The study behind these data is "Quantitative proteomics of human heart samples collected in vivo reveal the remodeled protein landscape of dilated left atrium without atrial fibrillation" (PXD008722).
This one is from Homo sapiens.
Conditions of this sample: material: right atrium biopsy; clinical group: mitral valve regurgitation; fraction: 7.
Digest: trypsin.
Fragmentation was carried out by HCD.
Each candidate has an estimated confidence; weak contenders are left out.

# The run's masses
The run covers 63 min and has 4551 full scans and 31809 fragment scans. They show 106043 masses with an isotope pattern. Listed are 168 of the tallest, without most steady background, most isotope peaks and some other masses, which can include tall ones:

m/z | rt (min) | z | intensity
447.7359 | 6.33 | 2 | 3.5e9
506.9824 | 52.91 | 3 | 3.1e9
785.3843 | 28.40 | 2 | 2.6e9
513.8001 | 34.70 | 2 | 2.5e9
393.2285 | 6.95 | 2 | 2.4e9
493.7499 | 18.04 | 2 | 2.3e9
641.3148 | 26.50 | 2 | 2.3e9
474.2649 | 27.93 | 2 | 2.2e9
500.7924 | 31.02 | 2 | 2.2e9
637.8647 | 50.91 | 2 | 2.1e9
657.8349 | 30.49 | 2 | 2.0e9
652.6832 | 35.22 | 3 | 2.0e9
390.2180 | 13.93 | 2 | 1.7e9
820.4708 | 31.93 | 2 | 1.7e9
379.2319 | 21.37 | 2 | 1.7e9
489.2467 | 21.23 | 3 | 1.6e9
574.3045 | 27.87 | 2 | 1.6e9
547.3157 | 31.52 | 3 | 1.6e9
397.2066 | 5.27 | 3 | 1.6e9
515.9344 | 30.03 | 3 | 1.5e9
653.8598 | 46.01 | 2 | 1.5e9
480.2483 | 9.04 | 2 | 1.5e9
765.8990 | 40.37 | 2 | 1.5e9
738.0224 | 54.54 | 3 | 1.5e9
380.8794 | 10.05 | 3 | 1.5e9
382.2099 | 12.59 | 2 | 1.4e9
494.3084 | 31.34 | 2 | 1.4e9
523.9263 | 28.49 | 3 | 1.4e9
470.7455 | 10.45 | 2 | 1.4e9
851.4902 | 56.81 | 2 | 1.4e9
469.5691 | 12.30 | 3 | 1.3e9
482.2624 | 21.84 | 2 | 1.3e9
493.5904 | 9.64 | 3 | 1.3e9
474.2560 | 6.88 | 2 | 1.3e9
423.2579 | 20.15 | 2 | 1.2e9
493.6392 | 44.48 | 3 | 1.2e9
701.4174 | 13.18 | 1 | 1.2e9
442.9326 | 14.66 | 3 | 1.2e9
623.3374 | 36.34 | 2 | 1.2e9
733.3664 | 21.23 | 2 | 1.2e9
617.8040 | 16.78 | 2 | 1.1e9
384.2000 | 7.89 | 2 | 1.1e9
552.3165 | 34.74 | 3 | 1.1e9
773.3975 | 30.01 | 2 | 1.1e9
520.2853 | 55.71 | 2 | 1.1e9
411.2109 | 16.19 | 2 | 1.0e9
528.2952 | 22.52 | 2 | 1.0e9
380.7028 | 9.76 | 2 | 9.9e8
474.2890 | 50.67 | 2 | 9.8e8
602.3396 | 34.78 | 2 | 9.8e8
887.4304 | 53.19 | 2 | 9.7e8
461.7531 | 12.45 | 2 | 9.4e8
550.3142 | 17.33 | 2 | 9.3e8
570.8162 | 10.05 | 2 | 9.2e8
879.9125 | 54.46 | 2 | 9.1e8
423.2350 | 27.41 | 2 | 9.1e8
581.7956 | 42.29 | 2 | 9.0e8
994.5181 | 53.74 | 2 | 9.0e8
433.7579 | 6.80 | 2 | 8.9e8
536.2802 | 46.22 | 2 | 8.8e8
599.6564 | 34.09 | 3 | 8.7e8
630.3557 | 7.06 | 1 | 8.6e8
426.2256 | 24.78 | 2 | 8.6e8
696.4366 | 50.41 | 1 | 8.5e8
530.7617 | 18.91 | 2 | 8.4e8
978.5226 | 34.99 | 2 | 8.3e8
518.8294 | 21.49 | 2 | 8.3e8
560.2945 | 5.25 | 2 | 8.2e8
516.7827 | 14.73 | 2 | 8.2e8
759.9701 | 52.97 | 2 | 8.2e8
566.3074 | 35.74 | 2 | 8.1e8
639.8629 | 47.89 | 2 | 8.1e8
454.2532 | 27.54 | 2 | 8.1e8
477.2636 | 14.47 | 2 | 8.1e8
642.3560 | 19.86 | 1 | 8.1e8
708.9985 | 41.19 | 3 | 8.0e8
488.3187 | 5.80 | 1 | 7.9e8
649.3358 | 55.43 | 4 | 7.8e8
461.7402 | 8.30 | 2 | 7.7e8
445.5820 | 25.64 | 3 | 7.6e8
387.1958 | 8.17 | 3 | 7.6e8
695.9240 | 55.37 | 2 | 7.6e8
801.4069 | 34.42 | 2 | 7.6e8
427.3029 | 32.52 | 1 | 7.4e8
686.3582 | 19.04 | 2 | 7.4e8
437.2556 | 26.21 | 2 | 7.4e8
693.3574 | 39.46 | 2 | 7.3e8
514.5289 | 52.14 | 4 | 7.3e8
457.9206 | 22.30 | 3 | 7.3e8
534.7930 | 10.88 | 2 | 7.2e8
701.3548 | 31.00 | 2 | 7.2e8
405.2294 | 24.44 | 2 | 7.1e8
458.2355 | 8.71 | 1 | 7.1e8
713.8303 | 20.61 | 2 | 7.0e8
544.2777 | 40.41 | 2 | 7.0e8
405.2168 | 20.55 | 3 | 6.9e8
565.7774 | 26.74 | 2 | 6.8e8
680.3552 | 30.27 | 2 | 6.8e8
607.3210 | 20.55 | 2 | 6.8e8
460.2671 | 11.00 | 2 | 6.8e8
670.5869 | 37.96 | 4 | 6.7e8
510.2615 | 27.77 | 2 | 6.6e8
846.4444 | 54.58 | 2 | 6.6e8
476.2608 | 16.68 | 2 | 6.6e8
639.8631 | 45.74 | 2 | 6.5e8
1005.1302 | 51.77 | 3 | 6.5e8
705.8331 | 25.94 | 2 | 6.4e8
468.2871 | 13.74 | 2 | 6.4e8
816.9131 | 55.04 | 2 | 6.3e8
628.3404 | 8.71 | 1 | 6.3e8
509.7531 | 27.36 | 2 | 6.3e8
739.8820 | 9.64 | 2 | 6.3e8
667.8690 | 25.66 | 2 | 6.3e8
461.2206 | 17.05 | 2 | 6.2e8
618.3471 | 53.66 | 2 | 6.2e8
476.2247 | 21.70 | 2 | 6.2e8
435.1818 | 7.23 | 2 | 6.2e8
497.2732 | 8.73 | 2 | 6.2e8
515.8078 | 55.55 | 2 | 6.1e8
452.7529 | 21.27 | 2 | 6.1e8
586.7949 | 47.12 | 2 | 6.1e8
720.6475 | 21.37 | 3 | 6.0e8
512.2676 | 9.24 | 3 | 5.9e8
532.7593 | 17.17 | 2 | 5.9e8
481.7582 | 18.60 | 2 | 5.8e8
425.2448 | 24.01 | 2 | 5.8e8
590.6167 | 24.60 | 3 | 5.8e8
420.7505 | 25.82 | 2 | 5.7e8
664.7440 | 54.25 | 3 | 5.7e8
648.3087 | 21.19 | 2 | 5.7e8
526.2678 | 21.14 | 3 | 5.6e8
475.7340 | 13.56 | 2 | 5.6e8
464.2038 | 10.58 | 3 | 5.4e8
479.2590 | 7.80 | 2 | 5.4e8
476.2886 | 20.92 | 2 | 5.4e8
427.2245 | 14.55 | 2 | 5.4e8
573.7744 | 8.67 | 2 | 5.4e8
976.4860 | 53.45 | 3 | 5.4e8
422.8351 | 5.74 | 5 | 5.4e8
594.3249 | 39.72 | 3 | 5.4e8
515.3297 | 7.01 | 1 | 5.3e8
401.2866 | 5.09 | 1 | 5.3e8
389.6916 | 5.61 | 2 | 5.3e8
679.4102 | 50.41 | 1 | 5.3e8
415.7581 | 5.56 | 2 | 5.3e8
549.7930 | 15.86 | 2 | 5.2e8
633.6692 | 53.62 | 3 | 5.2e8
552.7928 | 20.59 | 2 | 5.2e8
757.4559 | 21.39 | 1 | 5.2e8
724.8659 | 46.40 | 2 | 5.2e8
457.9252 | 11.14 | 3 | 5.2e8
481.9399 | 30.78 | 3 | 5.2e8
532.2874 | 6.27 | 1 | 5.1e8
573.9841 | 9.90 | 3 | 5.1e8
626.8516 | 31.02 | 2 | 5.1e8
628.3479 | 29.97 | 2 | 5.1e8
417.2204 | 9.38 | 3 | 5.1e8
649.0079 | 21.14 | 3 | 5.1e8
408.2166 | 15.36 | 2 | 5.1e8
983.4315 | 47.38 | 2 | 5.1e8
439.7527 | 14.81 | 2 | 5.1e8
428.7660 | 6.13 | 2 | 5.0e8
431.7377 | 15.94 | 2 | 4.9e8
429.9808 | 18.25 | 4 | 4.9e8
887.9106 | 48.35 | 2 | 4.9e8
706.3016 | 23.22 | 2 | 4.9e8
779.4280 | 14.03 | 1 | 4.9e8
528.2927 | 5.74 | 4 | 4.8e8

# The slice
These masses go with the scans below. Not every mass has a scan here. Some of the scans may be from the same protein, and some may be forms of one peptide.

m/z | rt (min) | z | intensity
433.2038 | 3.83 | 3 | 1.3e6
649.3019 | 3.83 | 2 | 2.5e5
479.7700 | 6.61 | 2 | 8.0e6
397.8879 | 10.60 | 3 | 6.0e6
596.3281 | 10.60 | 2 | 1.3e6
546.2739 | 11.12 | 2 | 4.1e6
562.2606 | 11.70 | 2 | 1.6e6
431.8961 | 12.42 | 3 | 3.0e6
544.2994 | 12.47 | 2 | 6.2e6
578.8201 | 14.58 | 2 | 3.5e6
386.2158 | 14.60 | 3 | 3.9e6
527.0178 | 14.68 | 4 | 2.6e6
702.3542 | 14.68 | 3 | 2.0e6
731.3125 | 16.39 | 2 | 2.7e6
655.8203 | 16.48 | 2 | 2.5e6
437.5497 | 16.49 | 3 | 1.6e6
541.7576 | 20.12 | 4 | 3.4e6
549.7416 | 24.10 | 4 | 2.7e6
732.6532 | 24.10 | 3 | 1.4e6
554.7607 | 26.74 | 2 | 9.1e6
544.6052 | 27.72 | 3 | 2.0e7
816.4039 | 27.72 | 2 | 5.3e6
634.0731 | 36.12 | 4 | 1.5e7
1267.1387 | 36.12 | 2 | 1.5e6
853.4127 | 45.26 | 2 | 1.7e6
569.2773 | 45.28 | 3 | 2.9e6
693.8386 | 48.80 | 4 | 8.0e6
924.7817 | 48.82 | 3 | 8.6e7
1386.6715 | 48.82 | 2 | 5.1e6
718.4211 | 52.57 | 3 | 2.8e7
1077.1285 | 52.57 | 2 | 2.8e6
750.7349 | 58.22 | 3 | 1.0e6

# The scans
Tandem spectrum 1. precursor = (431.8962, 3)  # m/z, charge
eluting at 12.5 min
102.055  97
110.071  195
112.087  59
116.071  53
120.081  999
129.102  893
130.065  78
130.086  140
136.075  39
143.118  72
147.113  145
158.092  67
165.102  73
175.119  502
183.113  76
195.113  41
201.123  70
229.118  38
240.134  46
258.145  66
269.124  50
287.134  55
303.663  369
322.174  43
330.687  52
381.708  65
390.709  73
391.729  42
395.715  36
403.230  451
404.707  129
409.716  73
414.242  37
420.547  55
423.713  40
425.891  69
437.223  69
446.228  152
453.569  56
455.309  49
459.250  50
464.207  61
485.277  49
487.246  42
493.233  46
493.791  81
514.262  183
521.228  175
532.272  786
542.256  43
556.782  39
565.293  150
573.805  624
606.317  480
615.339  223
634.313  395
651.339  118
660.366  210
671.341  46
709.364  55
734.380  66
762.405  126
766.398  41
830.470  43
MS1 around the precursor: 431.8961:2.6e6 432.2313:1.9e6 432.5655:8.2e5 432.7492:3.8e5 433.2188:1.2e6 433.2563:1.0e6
Peak annotations:
102.055 → immonium E
112.087 → immonium R-NH3
120.081 → immonium F
158.092 → y1-NH3
175.119 → y1
201.123 → internal EV-CO
229.118 → internal EV
240.134 → internal KE-H2O
258.145 → internal KE
287.134 → y2-NH3
322.174 → y5-NH3^2
330.687 → y5^2
381.708 → b6^2
403.230 → y3
425.891 → precursor-H2O^3
437.223 → b7-H2O^2
446.228 → b7^2
455.309 → internal RGLK
464.207 → b3
485.277 → y8-NH3^2
487.246 → b8-NH3^2
493.233 → a4
493.791 → y8^2
514.262 → y4-H2O
521.228 → b4
532.272 → y4
565.293 → y9-NH3^2
573.805 → y9^2
606.317 → a5
634.313 → b5
660.366 → y5
762.405 → b6
830.470 → y7
Leading candidate: FC(+57.02)RGLKEVER - 99%
Protein: Creatine kinase S-type, mitochondrial (CKMT2, P17540) (or a close relative)

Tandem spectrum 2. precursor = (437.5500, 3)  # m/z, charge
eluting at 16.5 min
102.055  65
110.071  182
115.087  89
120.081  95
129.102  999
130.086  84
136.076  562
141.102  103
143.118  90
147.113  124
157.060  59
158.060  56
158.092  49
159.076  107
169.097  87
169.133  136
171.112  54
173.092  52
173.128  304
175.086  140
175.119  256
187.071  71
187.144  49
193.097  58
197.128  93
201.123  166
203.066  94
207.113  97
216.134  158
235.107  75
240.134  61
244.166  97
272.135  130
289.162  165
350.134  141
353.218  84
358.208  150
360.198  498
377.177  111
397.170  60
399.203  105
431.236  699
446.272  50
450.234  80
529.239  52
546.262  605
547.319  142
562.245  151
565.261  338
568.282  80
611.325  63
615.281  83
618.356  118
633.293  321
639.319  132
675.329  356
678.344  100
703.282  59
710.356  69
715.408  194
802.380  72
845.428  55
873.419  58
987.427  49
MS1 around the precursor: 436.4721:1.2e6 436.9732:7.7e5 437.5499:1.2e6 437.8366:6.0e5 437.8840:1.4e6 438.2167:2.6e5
Peak annotations:
136.076 → immonium Y
158.092 → y1-NH3
159.076 → internal AD-CO
173.128 → internal LS-CO
175.119 → y1
187.071 → internal AD
201.123 → internal LS
203.066 → internal SD
207.113 → internal YA-CO
216.134 → b2
235.107 → internal YA
272.135 → y2-NH3
289.162 → y2
350.134 → internal YAD
360.198 → y3
431.236 → y4
450.234 → b4
529.239 → y5-NH3
546.262 → y5
565.261 → b5
615.281 → y6-H2O
633.293 → y6
678.344 → b6
Leading candidate: SKYADLSDAANR - 99%
Protein: Peripherin (PRPH, P41219)

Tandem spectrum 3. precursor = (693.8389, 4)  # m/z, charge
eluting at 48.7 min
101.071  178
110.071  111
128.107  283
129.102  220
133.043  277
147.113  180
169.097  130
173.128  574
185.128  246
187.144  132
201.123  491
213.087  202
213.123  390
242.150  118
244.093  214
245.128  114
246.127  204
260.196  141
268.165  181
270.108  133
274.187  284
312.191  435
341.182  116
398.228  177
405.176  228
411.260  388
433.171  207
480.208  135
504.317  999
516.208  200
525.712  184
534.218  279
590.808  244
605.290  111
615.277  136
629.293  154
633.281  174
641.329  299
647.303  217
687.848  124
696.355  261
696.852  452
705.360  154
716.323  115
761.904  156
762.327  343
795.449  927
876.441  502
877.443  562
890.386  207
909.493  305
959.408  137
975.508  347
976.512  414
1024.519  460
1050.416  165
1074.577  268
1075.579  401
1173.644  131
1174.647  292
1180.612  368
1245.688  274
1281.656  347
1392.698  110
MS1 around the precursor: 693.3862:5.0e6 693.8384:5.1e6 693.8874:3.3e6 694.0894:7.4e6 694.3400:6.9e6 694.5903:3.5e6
Peak annotations:
101.071 → immonium Q
110.071 → immonium H
129.102 → y1-H2O
133.043 → immonium C(cam)
147.113 → y1
173.128 → a2
201.123 → b2
213.087 → internal PN(+0.98)
242.150 → internal IQ
244.093 → internal DQ
245.128 → internal PF
260.196 → y2
270.108 → internal PN(+0.98)G
398.228 → y7^2
433.171 → internal PN(+0.98)GY
504.317 → y4
534.218 → internal PN(+0.98)GYT
590.808 → y11^2
605.290 → a6
615.277 → b6-H2O
633.281 → b6
641.329 → y12^2
647.303 → internal PN(+0.98)GYTL
696.355 → y13-H2O^2
696.852 → y13-NH3^2
705.360 → y13^2
716.323 → b7-H2O
761.904 → y14^2
795.449 → y7
909.493 → y8
1024.519 → y9
1180.612 → y11
1281.656 → y12
1392.698 → y13-NH3
Leading candidate: VTPN(+0.98)GYTLDQC(+57.02)IQTGVDNPGHPFIK - 95%
Protein: Creatine kinase S-type, mitochondrial (CKMT2, P17540)

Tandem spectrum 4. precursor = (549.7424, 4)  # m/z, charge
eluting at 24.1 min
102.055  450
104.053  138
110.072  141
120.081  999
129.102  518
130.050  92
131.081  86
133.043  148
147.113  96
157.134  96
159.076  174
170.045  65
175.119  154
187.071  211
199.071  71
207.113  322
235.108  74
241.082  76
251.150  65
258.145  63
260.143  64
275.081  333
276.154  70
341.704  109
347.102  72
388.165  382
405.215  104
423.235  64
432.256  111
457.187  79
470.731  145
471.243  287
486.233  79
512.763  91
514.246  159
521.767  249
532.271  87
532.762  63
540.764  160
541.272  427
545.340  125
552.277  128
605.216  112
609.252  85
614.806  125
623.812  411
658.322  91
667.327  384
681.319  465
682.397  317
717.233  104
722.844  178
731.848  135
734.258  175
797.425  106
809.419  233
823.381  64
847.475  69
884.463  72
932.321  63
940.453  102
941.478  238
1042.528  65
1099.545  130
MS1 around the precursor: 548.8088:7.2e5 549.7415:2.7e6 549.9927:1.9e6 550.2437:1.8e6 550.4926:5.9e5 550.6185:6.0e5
Peak annotations:
102.055 → immonium E
110.072 → immonium H
120.081 → immonium F
129.102 → y1-H2O
131.081 → internal GT-CO
133.043 → a1
147.113 → y1
159.076 → internal GT
187.071 → internal GE
207.113 → internal SF-CO
235.108 → internal SF
251.150 → internal HL
258.145 → y2-H2O
275.081 → b2
276.154 → y2
341.704 → y5^2
347.102 → internal C(+57.02)GE
388.165 → b3
432.256 → y3
471.243 → y8^2
512.763 → y9-H2O^2
521.767 → y9^2
541.272 → y10-H2O^2
545.340 → y4
605.216 → b5
614.806 → y11-H2O^2
623.812 → y11^2
658.322 → y12-H2O^2
667.327 → y12^2
682.397 → y5
717.233 → b6-NH3
722.844 → y13-H2O^2
731.848 → y13^2
734.258 → b6
797.425 → y6
884.463 → y7
932.321 → b8-H2O
941.478 → y8
1042.528 → y9
1099.545 → y10
Leading candidate: C(+57.02)NLC(+57.02)GEESFGTGSDHLREK - 99%
Protein: Phosphoglucomutase-like protein 5 (PGM5, Q15124)

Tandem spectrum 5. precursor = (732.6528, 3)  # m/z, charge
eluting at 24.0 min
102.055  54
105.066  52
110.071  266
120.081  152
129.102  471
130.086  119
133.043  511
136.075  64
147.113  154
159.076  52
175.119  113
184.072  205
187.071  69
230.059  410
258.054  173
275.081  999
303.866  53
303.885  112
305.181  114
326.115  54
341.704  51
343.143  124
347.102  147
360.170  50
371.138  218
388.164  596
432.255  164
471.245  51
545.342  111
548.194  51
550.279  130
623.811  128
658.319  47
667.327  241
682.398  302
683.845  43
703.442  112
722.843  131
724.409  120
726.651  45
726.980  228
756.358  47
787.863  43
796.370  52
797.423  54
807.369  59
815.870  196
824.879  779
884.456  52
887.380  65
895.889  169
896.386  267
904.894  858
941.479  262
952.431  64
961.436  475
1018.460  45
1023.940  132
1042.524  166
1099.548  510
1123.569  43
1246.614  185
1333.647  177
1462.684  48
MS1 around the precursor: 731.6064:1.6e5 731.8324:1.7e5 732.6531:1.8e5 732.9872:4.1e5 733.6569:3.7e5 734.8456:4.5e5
The same neutral mass as scan 4, at another charge and at about the same time. Shared peaks include that scan's y6, y7, y8, y8^2, y9, y10, y11^2 and y12^2.
Peak annotations:
102.055 → immonium E
110.071 → immonium H
120.081 → immonium F
129.102 → y1-H2O
130.086 → y1-NH3
133.043 → a1
147.113 → y1
159.076 → internal GT
187.071 → internal GE
258.054 → b2-NH3
275.081 → b2
341.704 → y5^2
347.102 → internal C(+57.02)GE
360.170 → a3
371.138 → b3-NH3
388.164 → b3
432.255 → y3
471.245 → y8^2
545.342 → y4
548.194 → b4
550.279 → y10^2
623.811 → y11^2
658.319 → y12-H2O^2
667.327 → y12^2
682.398 → y5
722.843 → y13-H2O^2
726.651 → precursor-H2O^3
726.980 → precursor-NH3^3
787.863 → y14-NH3^2
796.370 → y14^2
797.423 → y6
815.870 → y15-H2O^2
824.879 → y15^2
884.456 → y7
895.889 → y16-H2O^2
896.386 → y16-NH3^2
904.894 → y16^2
941.479 → y8
952.431 → y17-H2O^2
961.436 → y17^2
1018.460 → y18^2
1042.524 → y9
1099.548 → y10
1246.614 → y11
1333.647 → y12
1462.684 → y13
Leading candidate: C(+57.02)NLC(+57.02)GEESFGTGSDHLREK - 99%
Protein: Phosphoglucomutase-like protein 5 (PGM5, Q15124)

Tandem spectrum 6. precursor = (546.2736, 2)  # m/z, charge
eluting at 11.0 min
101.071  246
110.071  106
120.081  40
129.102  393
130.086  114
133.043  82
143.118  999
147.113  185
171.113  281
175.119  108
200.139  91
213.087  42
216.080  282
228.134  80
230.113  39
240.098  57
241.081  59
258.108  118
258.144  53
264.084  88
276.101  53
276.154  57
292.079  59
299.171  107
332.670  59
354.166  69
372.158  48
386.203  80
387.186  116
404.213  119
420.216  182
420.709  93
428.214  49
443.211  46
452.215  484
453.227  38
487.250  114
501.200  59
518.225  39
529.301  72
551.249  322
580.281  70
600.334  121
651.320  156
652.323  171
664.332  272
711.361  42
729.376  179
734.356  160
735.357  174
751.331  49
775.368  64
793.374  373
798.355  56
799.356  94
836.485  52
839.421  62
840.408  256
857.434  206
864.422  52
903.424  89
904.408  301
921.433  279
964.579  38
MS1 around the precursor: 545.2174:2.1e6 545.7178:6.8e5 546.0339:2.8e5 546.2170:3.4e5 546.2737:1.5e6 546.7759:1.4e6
Peak annotations:
101.071 → immonium Q
129.102 → y1-H2O
130.086 → y1-NH3
143.118 → a2
147.113 → y1
171.113 → b2
200.139 → internal VQ-CO
228.134 → internal VQ
230.113 → internal QE-CO
240.098 → internal QE-H2O
258.108 → internal QE
258.144 → y2-H2O
276.101 → internal M(+15.99)Q
276.154 → y2
299.171 → b3
332.670 → y5^2
386.203 → y3-H2O
387.186 → y3-NH3
404.213 → y3
428.214 → b4
452.215 → y7-H2O^2
487.250 → y4-CH4SO
518.225 → internal QEIM(+15.99)
551.249 → y4
600.334 → y5-CH4SO
664.332 → y5
729.376 → y6-CH4SO
775.368 → y6-H2O
793.374 → y6
857.434 → y7-CH4SO
903.424 → y7-H2O
904.408 → y7-NH3
921.433 → y7
Leading candidate: AVQEIM(+15.99)QEK - 99%
Protein: Trifunctional purine biosynthetic protein adenosine-3 (GART, P22102)

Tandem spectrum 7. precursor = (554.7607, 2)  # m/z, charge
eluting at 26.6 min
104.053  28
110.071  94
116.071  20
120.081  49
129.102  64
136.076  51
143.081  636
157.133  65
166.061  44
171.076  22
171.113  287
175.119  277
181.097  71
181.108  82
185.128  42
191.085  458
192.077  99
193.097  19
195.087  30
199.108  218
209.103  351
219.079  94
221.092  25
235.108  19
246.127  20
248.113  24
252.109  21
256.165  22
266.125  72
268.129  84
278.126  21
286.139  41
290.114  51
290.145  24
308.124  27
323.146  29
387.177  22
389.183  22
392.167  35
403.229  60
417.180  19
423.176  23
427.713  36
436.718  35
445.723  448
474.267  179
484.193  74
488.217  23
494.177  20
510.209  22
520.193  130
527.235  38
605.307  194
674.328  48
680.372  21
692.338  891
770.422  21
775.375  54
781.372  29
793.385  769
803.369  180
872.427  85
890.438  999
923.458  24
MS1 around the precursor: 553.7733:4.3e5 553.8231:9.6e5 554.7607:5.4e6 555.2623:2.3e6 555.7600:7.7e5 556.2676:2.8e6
Peak annotations:
104.053 → immonium M
157.133 → internal AL-CO
171.113 → internal PT-CO
175.119 → y1
181.097 → internal PT-H2O
185.128 → internal AL
191.085 → a2
199.108 → internal PT
219.079 → b2
268.129 → internal PTS-H2O
286.139 → internal PTS
290.114 → internal SMA
290.145 → y2
389.183 → a4
403.229 → y3
417.180 → b4
436.718 → y8-H2O^2
445.723 → y8^2
474.267 → y4
488.217 → internal PTSMA
605.307 → y5
674.328 → y6-H2O
692.338 → y6
775.375 → y7-H2O
793.385 → y7
872.427 → y8-H2O
890.438 → y8
Leading candidate: SMPTSMALDR - 99%
Protein: Phosphoglucomutase-like protein 5 (PGM5, Q15124)

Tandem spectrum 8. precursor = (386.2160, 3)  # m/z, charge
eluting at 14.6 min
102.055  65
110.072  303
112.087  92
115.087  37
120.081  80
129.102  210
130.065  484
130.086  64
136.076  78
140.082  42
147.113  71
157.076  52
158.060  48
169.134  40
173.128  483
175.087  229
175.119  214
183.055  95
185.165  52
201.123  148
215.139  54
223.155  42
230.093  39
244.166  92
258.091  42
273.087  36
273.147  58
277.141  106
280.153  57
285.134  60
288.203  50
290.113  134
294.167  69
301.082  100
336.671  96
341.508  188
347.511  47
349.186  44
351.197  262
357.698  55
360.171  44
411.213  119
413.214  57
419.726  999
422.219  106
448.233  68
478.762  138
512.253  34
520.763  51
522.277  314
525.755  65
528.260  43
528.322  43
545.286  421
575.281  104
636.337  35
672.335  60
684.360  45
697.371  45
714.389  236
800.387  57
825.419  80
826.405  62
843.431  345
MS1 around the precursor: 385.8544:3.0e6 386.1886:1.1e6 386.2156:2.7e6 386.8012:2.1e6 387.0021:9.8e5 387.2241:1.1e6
Peak annotations:
102.055 → immonium E
112.087 → immonium R-NH3
129.102 → y1-H2O
130.086 → y1-NH3
147.113 → y1
173.128 → a2
201.123 → b2
244.166 → y2
349.186 → y6-NH3^2
357.698 → y6^2
413.214 → y7-H2O^2
422.219 → y7^2
448.233 → b8-H2O^2
478.762 → y8^2
522.277 → y9^2
528.322 → y4
714.389 → y6
825.419 → y7-H2O
826.405 → y7-NH3
843.431 → y7
Leading candidate: LSLEGERQPK - 99%
Protein: Nuclear pore complex protein Nup214 (NUP214, P35658)

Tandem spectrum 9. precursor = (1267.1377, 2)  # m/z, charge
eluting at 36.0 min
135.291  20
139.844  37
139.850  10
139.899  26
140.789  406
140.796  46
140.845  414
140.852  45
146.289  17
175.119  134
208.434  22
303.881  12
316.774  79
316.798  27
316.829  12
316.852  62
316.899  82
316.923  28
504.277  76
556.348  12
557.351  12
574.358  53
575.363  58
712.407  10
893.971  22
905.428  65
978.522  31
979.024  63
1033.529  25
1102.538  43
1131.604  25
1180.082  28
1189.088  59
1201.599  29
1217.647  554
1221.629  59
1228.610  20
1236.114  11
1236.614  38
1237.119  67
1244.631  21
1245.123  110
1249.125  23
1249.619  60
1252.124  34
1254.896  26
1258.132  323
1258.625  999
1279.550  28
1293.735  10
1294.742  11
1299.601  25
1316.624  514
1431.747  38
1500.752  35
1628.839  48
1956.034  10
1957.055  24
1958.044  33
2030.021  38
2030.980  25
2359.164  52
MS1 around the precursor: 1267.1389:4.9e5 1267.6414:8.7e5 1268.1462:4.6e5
Peak annotations:
175.119 → y1
504.277 → y4
712.407 → b6
893.971 → b16^2
905.428 → y8
1033.529 → y9
1102.538 → b9
1180.082 → b21^2
1189.088 → y21^2
1201.599 → b10
1217.647 → y11
1258.132 → precursor-H2O^2
1258.625 → precursor-NH3^2
1299.601 → b11-NH3
1316.624 → b11
1431.747 → y13
1500.752 → b13
1628.839 → b14
2030.021 → b18
2359.164 → b21
Leading candidate: RQVQSLTC(+57.02)EVDALKGTNESLER - 90%
Protein: Vimentin (VIM, P08670)

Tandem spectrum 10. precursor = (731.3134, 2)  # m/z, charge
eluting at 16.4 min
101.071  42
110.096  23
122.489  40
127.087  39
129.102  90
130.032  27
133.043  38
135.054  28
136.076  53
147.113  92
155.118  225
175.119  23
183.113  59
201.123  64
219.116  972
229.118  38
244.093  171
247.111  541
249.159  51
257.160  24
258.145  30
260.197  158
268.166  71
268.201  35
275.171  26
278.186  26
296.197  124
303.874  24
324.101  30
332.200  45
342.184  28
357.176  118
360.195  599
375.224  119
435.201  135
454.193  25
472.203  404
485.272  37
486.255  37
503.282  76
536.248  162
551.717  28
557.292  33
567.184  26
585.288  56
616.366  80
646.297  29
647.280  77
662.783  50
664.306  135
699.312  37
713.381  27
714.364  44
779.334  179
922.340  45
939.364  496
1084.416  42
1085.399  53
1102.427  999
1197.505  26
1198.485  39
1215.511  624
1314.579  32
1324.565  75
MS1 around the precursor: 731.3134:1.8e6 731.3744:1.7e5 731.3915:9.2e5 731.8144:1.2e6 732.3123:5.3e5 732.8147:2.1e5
Peak annotations:
101.071 → immonium Q
129.102 → y1-H2O
133.043 → immonium C(cam)
136.076 → immonium Y
147.113 → y1
183.113 → b2-CH4SO
219.116 → a2
244.093 → internal DQ
247.111 → b2
257.160 → y2-H2O
258.145 → y2-NH3
275.171 → y2
296.197 → b3-CH4SO
324.101 → internal YC(+57.02)
332.200 → a3
342.184 → b3-H2O
360.195 → b3
435.201 → y3
536.248 → y4
551.717 → y8^2
567.184 → internal YC(+57.02)DQ
646.297 → y5-H2O
647.280 → y5-NH3
664.306 → y5
699.312 → precursor-CH4SO^2
779.334 → y6
922.340 → y7-NH3
939.364 → y7
1084.416 → y8-H2O
1085.399 → y8-NH3
1102.427 → y8
1197.505 → y9-H2O
1198.485 → y9-NH3
1215.511 → y9
1314.579 → y10
Leading candidate: M(+15.99)VIYC(+57.02)DQTC(+57.02)QK - 99%
Protein: Ankyrin repeat and MYND domain-containing protein 2 (ANKMY2, Q8IV38)

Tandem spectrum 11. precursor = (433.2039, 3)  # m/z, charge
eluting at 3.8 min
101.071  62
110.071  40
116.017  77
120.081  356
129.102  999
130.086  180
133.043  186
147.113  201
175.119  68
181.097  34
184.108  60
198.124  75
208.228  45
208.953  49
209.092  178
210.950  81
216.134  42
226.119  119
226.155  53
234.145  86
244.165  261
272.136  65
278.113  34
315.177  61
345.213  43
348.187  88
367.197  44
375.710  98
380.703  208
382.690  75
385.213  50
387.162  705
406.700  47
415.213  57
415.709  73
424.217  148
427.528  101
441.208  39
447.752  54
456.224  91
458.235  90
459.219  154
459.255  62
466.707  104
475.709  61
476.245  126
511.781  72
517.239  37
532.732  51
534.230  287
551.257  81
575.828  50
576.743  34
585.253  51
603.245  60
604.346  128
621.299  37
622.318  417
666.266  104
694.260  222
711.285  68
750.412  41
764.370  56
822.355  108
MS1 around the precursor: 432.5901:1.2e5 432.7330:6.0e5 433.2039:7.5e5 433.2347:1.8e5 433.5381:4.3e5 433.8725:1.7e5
Peak annotations:
101.071 → immonium Q
120.081 → immonium F
129.102 → y1-H2O
130.086 → y1-NH3
133.043 → immonium C(cam)
147.113 → y1
216.134 → y2-H2O
234.145 → y2
272.136 → b2
348.187 → y3
382.690 → y6^2
387.162 → b3
427.528 → precursor-NH3^3
456.224 → y7^2
458.235 → y4-H2O
459.219 → y4-NH3
466.707 → b7-H2O^2
475.709 → b7^2
476.245 → y4
532.732 → b8^2
534.230 → b4
604.346 → y5
666.266 → a5
694.260 → b5
764.370 → y6
822.355 → b6
Leading candidate: RDDFC(+57.02)KQNSK - 99%
Protein: Guanylate-binding protein 2 (GBP2, P32456)

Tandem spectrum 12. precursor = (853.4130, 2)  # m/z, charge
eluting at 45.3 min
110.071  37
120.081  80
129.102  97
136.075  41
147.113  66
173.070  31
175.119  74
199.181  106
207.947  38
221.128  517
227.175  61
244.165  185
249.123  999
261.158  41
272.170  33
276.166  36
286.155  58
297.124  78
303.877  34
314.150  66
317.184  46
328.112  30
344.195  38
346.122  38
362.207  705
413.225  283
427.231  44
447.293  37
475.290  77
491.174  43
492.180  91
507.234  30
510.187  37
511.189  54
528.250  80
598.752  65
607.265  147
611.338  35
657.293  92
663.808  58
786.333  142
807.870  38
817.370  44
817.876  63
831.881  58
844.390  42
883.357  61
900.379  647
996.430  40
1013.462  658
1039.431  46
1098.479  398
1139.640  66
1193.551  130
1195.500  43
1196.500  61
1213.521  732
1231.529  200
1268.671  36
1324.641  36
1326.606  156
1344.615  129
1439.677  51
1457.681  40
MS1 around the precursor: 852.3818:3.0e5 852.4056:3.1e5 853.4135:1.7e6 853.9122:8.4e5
Peak annotations:
110.071 → immonium H
120.081 → immonium F
175.119 → y1
199.181 → internal LI-CO
221.128 → a2
227.175 → internal LI
249.123 → b2
261.158 → internal FL
276.166 → y2
344.195 → b3-H2O
362.207 → b3
413.225 → y3
447.293 → a4
475.290 → b4
507.234 → y8^2
528.250 → y4
607.265 → y9-H2O^2
657.293 → y5
663.808 → y10-H2O^2
786.333 → y6
883.357 → y7-NH3
900.379 → y7
996.430 → y8-NH3
1013.462 → y8
1213.521 → y9-H2O
1231.529 → y9
1326.606 → y10-H2O
1344.615 → y10
1439.677 → y11-H2O
Leading candidate: TFLIW(+31.99)INEEDHTR - 90%
Protein: Creatine kinase S-type, mitochondrial (CKMT2, P17540)

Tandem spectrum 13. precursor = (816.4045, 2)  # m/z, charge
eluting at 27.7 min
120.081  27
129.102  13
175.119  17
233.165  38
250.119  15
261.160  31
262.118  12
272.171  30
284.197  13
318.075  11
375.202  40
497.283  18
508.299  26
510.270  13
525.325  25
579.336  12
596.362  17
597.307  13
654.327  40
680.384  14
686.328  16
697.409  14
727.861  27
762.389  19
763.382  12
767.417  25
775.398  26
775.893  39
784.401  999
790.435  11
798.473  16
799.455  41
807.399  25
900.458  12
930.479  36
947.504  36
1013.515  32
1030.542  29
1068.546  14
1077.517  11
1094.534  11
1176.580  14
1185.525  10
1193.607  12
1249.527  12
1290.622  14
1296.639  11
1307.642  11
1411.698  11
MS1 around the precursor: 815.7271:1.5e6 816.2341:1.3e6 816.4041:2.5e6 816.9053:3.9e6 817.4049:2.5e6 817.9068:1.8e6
Peak annotations:
120.081 → immonium F
175.119 → y1
233.165 → a2
261.160 → b2
272.171 → y2
375.202 → b3
508.299 → y4-NH3
525.325 → y4
579.336 → y5-NH3
596.362 → y5
654.327 → y11-CH4SO^2
680.384 → y6-NH3
686.328 → y11^2
697.409 → y6
767.417 → y7-NH3
784.401 → precursor-CH4SO^2
807.399 → precursor-H2O^2
930.479 → y8-NH3
947.504 → y8
1030.542 → y9-CH4SO
1077.517 → y9-NH3
1094.534 → y9
1193.607 → y10-CH4SO
1296.639 → b11-CH4SO
1307.642 → y11-CH4SO
Leading candidate: LFNYM(+15.99)YSTAPRPR - 99%
Protein: [Pyruvate dehydrogenase (acetyl-transferring)] kinase isozyme 1, mitochondrial (PDK1, Q15118)

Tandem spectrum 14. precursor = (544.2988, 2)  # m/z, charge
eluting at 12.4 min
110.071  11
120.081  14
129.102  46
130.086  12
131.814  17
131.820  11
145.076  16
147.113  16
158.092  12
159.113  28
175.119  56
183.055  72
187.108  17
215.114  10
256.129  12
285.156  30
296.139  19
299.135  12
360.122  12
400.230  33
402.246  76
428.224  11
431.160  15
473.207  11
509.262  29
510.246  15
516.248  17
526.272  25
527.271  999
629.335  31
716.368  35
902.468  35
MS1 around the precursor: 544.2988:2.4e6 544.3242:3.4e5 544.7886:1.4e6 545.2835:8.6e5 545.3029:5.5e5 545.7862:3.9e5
Peak annotations:
158.092 → y1-NH3
175.119 → y1
215.114 → y2-NH3
902.468 → y7
Leading candidate: KGIEEWIGR - 90%
Protein: Protein naked cuticle homolog 1 (NKD1, Q969G9)

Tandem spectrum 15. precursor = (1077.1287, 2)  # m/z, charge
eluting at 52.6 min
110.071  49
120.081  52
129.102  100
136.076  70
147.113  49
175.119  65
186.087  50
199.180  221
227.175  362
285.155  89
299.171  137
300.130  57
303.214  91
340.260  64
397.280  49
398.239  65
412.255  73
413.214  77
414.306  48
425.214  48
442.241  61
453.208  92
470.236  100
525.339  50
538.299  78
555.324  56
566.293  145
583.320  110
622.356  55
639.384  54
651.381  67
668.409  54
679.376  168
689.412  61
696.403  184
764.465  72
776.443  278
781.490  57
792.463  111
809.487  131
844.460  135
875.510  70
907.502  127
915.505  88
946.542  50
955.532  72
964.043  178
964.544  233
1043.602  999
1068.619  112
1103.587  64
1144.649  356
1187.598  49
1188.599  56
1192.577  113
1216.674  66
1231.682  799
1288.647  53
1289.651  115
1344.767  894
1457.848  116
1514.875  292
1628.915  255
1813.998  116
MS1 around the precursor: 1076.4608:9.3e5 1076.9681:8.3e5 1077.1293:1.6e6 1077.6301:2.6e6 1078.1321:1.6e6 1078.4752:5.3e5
Peak annotations:
129.102 → y1-H2O
147.113 → y1
186.087 → internal GQ
199.180 → a2
227.175 → b2
285.155 → internal NGI
299.171 → internal IGQ
300.130 → internal GQN
303.214 → y2
340.260 → b3
397.280 → b4
398.239 → internal NGIL
412.255 → internal IIGQ
413.214 → internal IGQN
525.339 → b5
622.356 → b6-NH3
639.384 → b6
668.409 → a7
679.376 → b7-NH3
689.412 → y5
696.403 → b7
776.443 → y6
781.490 → a8
792.463 → b8-NH3
809.487 → b8
875.510 → y7
907.502 → y17^2
946.542 → y8
955.532 → y18-NH3^2
964.043 → y18^2
964.544 → y18^2 13C
1043.602 → y9
1068.619 → precursor-NH3^2
1144.649 → y10
1231.682 → y11
1344.767 → y12
1457.848 → y13
1514.875 → y14
1628.915 → y15
1813.998 → y17
Leading candidate: LIIGQNGILSTPAVSC(+57.02)IIRK - 99%
Protein: Phosphoglucomutase-like protein 5 (PGM5, Q15124)

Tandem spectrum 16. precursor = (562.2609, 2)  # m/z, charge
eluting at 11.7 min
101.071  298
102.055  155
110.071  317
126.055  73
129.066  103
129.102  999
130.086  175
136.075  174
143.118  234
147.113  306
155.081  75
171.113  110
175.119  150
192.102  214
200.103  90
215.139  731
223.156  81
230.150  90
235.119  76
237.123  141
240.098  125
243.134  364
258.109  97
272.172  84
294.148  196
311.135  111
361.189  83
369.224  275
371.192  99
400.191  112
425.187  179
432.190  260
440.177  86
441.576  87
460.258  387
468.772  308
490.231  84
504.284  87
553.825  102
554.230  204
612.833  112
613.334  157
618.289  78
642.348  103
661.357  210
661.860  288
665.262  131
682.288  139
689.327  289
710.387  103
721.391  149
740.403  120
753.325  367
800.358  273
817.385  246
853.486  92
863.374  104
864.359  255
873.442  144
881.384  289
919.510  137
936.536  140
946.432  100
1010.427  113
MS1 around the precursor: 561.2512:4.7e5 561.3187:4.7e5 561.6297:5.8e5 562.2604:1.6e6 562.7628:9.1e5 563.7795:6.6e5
Peak annotations:
101.071 → immonium Q
102.055 → immonium E
129.102 → y1-H2O
130.086 → y1-NH3
147.113 → y1
215.139 → a2
230.150 → y2-CH4SO
243.134 → b2
294.148 → y2
361.189 → y3-CH4SO
371.192 → b3
425.187 → y3
432.190 → y7-H2O^2
490.231 → y4-CH4SO
554.230 → y4
618.289 → y5-CH4SO
665.262 → y5-NH3
682.288 → y5
689.327 → y6-CH4SO
753.325 → y6
817.385 → y7-CH4SO
863.374 → y7-H2O
864.359 → y7-NH3
881.384 → y7
946.432 → y8-CH4SO
1010.427 → y8
Leading candidate: LEQAQEMM(+15.99)K - 95%
Protein: Beta-taxilin (TXLNB, Q8N3L3)

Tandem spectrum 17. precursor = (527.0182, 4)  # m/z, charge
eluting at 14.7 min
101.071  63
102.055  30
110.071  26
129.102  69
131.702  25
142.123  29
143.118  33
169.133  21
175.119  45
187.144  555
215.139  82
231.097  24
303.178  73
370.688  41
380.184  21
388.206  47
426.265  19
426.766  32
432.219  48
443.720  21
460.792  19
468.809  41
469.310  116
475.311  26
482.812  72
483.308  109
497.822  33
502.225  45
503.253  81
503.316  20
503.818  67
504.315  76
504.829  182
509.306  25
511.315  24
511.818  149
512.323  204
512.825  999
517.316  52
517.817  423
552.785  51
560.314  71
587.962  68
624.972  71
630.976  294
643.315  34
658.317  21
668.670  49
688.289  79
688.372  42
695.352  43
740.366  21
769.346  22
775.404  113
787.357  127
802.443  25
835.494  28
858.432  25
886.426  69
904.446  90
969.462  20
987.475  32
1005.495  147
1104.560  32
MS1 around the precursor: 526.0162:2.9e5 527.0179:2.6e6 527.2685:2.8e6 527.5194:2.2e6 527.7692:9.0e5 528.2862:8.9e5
Peak annotations:
101.071 → immonium Q
102.055 → immonium E
175.119 → y1
187.144 → a2
215.139 → b2
303.178 → y2
388.206 → y6^2
432.219 → y3
443.720 → y7-H2O^2
502.225 → internal ETRN(+0.98)
503.253 → y8^2
552.785 → y9^2
560.314 → y4
587.962 → y15^3
630.976 → y16^3
668.670 → y17^3
688.372 → y5
695.352 → y12^2
775.404 → y6
904.446 → y7
987.475 → y8-H2O
1005.495 → y8
1104.560 → y9
Leading candidate: TIETRN(+0.98)GEVVTESQKEQR - 90%
Protein: Peripherin (PRPH, P41219)

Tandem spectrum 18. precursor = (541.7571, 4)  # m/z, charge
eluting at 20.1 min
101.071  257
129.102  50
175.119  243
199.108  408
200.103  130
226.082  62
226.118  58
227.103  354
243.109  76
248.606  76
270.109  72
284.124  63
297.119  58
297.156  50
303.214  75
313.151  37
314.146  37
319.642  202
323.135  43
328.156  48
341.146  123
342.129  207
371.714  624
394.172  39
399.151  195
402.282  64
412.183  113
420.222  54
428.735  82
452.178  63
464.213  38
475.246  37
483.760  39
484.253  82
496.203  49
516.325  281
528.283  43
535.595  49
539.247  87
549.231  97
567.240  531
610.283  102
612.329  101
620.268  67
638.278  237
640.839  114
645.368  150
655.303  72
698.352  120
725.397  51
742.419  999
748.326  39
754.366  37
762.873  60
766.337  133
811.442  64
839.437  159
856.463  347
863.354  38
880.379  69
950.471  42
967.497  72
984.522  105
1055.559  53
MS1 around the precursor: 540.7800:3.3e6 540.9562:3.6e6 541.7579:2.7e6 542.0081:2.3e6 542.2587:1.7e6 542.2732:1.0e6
Peak annotations: none
Leading candidate: no peptide assigned

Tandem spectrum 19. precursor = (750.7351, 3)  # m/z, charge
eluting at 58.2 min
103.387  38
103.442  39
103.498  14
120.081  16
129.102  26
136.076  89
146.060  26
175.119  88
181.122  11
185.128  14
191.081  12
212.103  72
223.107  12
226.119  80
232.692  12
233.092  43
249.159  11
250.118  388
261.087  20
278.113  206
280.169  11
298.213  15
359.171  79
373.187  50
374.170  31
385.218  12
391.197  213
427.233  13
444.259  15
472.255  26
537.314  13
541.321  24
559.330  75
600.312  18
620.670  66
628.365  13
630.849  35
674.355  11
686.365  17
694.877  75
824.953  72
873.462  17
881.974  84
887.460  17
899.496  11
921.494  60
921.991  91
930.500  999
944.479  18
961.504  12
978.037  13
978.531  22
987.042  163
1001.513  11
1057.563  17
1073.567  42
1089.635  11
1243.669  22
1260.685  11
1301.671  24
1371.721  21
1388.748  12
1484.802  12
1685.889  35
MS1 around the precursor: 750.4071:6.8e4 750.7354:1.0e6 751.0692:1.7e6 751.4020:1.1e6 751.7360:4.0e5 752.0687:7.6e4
Peak annotations:
120.081 → immonium F
136.076 → immonium Y
175.119 → y1
212.103 → internal PN
250.118 → a2
261.087 → b2-NH3
278.113 → b2
280.169 → y4^2
359.171 → internal PNF
373.187 → b3-H2O
374.170 → b3-NH3
385.218 → y6-H2O^2
391.197 → b3
472.255 → y8-H2O^2
541.321 → y4-H2O
559.330 → y4
600.312 → internal PNFIQ
620.670 → y16^3
630.849 → y11^2
674.355 → y5
686.365 → y12-NH3^2
694.877 → y12^2
824.953 → y14^2
873.462 → y15-NH3^2
881.974 → y15^2
921.494 → y16-H2O^2
921.991 → y16-NH3^2
930.500 → y16^2
944.479 → y8-NH3
961.504 → y8
978.037 → y17-H2O^2
978.531 → y17-NH3^2
987.042 → y17^2
1057.563 → y9-NH3
1243.669 → y11-NH3
1260.685 → y11
1371.721 → y12-NH3
1388.748 → y12
1484.802 → y13-NH3
Leading candidate: NYLPNFIQSVLSSIDLRDR - 99%
Protein: Phosphoglucomutase-like protein 5 (PGM5, Q15124)

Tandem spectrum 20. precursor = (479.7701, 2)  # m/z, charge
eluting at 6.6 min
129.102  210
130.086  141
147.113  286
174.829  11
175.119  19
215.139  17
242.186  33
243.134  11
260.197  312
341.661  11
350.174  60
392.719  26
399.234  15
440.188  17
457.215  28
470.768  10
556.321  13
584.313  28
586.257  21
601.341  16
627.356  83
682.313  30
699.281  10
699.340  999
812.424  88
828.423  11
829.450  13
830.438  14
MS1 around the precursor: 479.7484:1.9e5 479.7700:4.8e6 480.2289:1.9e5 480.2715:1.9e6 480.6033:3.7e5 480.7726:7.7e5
Peak annotations:
129.102 → y1-H2O
130.086 → y1-NH3
147.113 → y1
215.139 → a2
242.186 → y2-H2O
243.134 → b2
260.197 → y2
341.661 → b6-NH3^2
350.174 → b6^2
399.234 → b3
457.215 → internal RGQD
470.768 → precursor-H2O^2
556.321 → a5
584.313 → b5
682.313 → b6-NH3
699.340 → b6
812.424 → b7
828.423 → y7-NH3
Leading candidate: LERGQDIK - 99%
Protein: Creatine kinase S-type, mitochondrial (CKMT2, P17540)

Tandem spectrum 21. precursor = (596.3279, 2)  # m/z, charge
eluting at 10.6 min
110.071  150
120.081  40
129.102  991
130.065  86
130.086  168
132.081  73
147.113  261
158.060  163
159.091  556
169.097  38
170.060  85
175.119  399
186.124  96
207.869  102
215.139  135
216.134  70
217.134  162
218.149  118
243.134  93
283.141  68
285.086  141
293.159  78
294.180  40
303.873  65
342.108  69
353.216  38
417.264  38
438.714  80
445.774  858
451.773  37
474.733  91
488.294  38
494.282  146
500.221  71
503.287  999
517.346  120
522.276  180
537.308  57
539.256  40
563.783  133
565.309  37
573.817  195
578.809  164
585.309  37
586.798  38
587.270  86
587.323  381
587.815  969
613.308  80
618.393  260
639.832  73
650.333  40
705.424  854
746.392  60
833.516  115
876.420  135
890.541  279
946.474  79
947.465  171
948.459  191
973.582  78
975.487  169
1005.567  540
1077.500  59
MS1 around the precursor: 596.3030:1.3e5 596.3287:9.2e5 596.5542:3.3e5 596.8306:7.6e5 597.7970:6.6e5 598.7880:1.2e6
Peak annotations:
159.091 → immonium W
175.119 → y1
186.124 → internal GK
215.139 → internal TI
216.134 → internal KS
353.216 → y6^2
417.264 → y7^2
445.774 → y8^2
494.282 → y9-H2O^2
503.287 → y9^2
517.346 → y4
587.323 → precursor-H2O^2
587.815 → precursor-NH3^2
618.393 → y5
705.424 → y6
833.516 → y7
890.541 → y8
1005.567 → y9
Leading candidate: WDGKSTTIKR - 99%
Protein: Fatty acid-binding protein, adipocyte (FABP4, P15090)

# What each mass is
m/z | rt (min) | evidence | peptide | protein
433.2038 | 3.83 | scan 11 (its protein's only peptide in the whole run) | RDDFC(+57.02)KQNSK | GBP2 (rests on one peptide)
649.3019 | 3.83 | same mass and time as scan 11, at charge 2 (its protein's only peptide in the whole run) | RDDFC(+57.02)KQNSK | GBP2 (rests on one peptide)
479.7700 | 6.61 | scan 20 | LERGQDIK | CKMT2
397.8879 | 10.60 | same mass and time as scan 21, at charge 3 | WDGKSTTIKR | FABP4
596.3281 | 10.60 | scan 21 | WDGKSTTIKR | FABP4
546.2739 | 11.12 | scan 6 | AVQEIM(+15.99)QEK | GART
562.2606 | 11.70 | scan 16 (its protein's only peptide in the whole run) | LEQAQEMM(+15.99)K | TXLNB (rests on one peptide)
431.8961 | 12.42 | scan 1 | FC(+57.02)RGLKEVER | CKMT2 (or a close relative)
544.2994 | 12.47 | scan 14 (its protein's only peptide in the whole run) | KGIEEWIGR | NKD1 (rests on one peptide)
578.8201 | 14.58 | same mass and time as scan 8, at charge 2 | LSLEGERQPK | NUP214
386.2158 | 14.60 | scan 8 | LSLEGERQPK | NUP214
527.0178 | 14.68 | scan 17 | TIETRN(+0.98)GEVVTESQKEQR | PRPH
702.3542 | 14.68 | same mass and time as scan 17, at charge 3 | TIETRN(+0.98)GEVVTESQKEQR | PRPH
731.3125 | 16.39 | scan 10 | M(+15.99)VIYC(+57.02)DQTC(+57.02)QK | ANKMY2
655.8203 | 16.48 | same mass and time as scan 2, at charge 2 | SKYADLSDAANR | PRPH
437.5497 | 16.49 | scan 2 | SKYADLSDAANR | PRPH
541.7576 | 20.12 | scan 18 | unknown | -
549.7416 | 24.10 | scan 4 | C(+57.02)NLC(+57.02)GEESFGTGSDHLREK | PGM5
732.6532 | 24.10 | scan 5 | C(+57.02)NLC(+57.02)GEESFGTGSDHLREK | PGM5
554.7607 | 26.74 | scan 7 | SMPTSMALDR | PGM5
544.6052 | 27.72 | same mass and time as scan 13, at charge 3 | LFNYM(+15.99)YSTAPRPR | PDK1
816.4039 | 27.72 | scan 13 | LFNYM(+15.99)YSTAPRPR | PDK1
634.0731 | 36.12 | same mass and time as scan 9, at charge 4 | RQVQSLTC(+57.02)EVDALKGTNESLER | VIM
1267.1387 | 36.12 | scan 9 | RQVQSLTC(+57.02)EVDALKGTNESLER | VIM
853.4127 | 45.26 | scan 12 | TFLIW(+31.99)INEEDHTR | CKMT2
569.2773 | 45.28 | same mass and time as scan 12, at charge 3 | TFLIW(+31.99)INEEDHTR | CKMT2
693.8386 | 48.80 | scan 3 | VTPN(+0.98)GYTLDQC(+57.02)IQTGVDNPGHPFIK | CKMT2
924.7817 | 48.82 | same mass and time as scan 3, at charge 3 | VTPN(+0.98)GYTLDQC(+57.02)IQTGVDNPGHPFIK | CKMT2
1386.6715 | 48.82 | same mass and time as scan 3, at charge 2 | VTPN(+0.98)GYTLDQC(+57.02)IQTGVDNPGHPFIK | CKMT2
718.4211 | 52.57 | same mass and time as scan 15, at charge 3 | LIIGQNGILSTPAVSC(+57.02)IIRK | PGM5
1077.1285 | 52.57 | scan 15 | LIIGQNGILSTPAVSC(+57.02)IIRK | PGM5
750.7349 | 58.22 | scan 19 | NYLPNFIQSVLSSIDLRDR | PGM5

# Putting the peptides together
- Scans 1, 3, 12 and 20: 4 peptides of Creatine kinase S-type, mitochondrial (CKMT2, P17540). These scans cover residues 80-104, 258-270, 287-296 and 401-408 of its 419 residues. 1 of the peptides could also come from a close relative.
- Scans 2 and 17: 2 peptides of Peripherin (PRPH, P41219). These scans cover residues 289-300 and 442-459 of its 470 residues.
- Scans 4, 5, 7, 15 and 19: 4 peptides of Phosphoglucomutase-like protein 5 (PGM5, Q15124). These scans cover residues 39-57, 91-110, 339-348 and 376-394 of its 567 residues.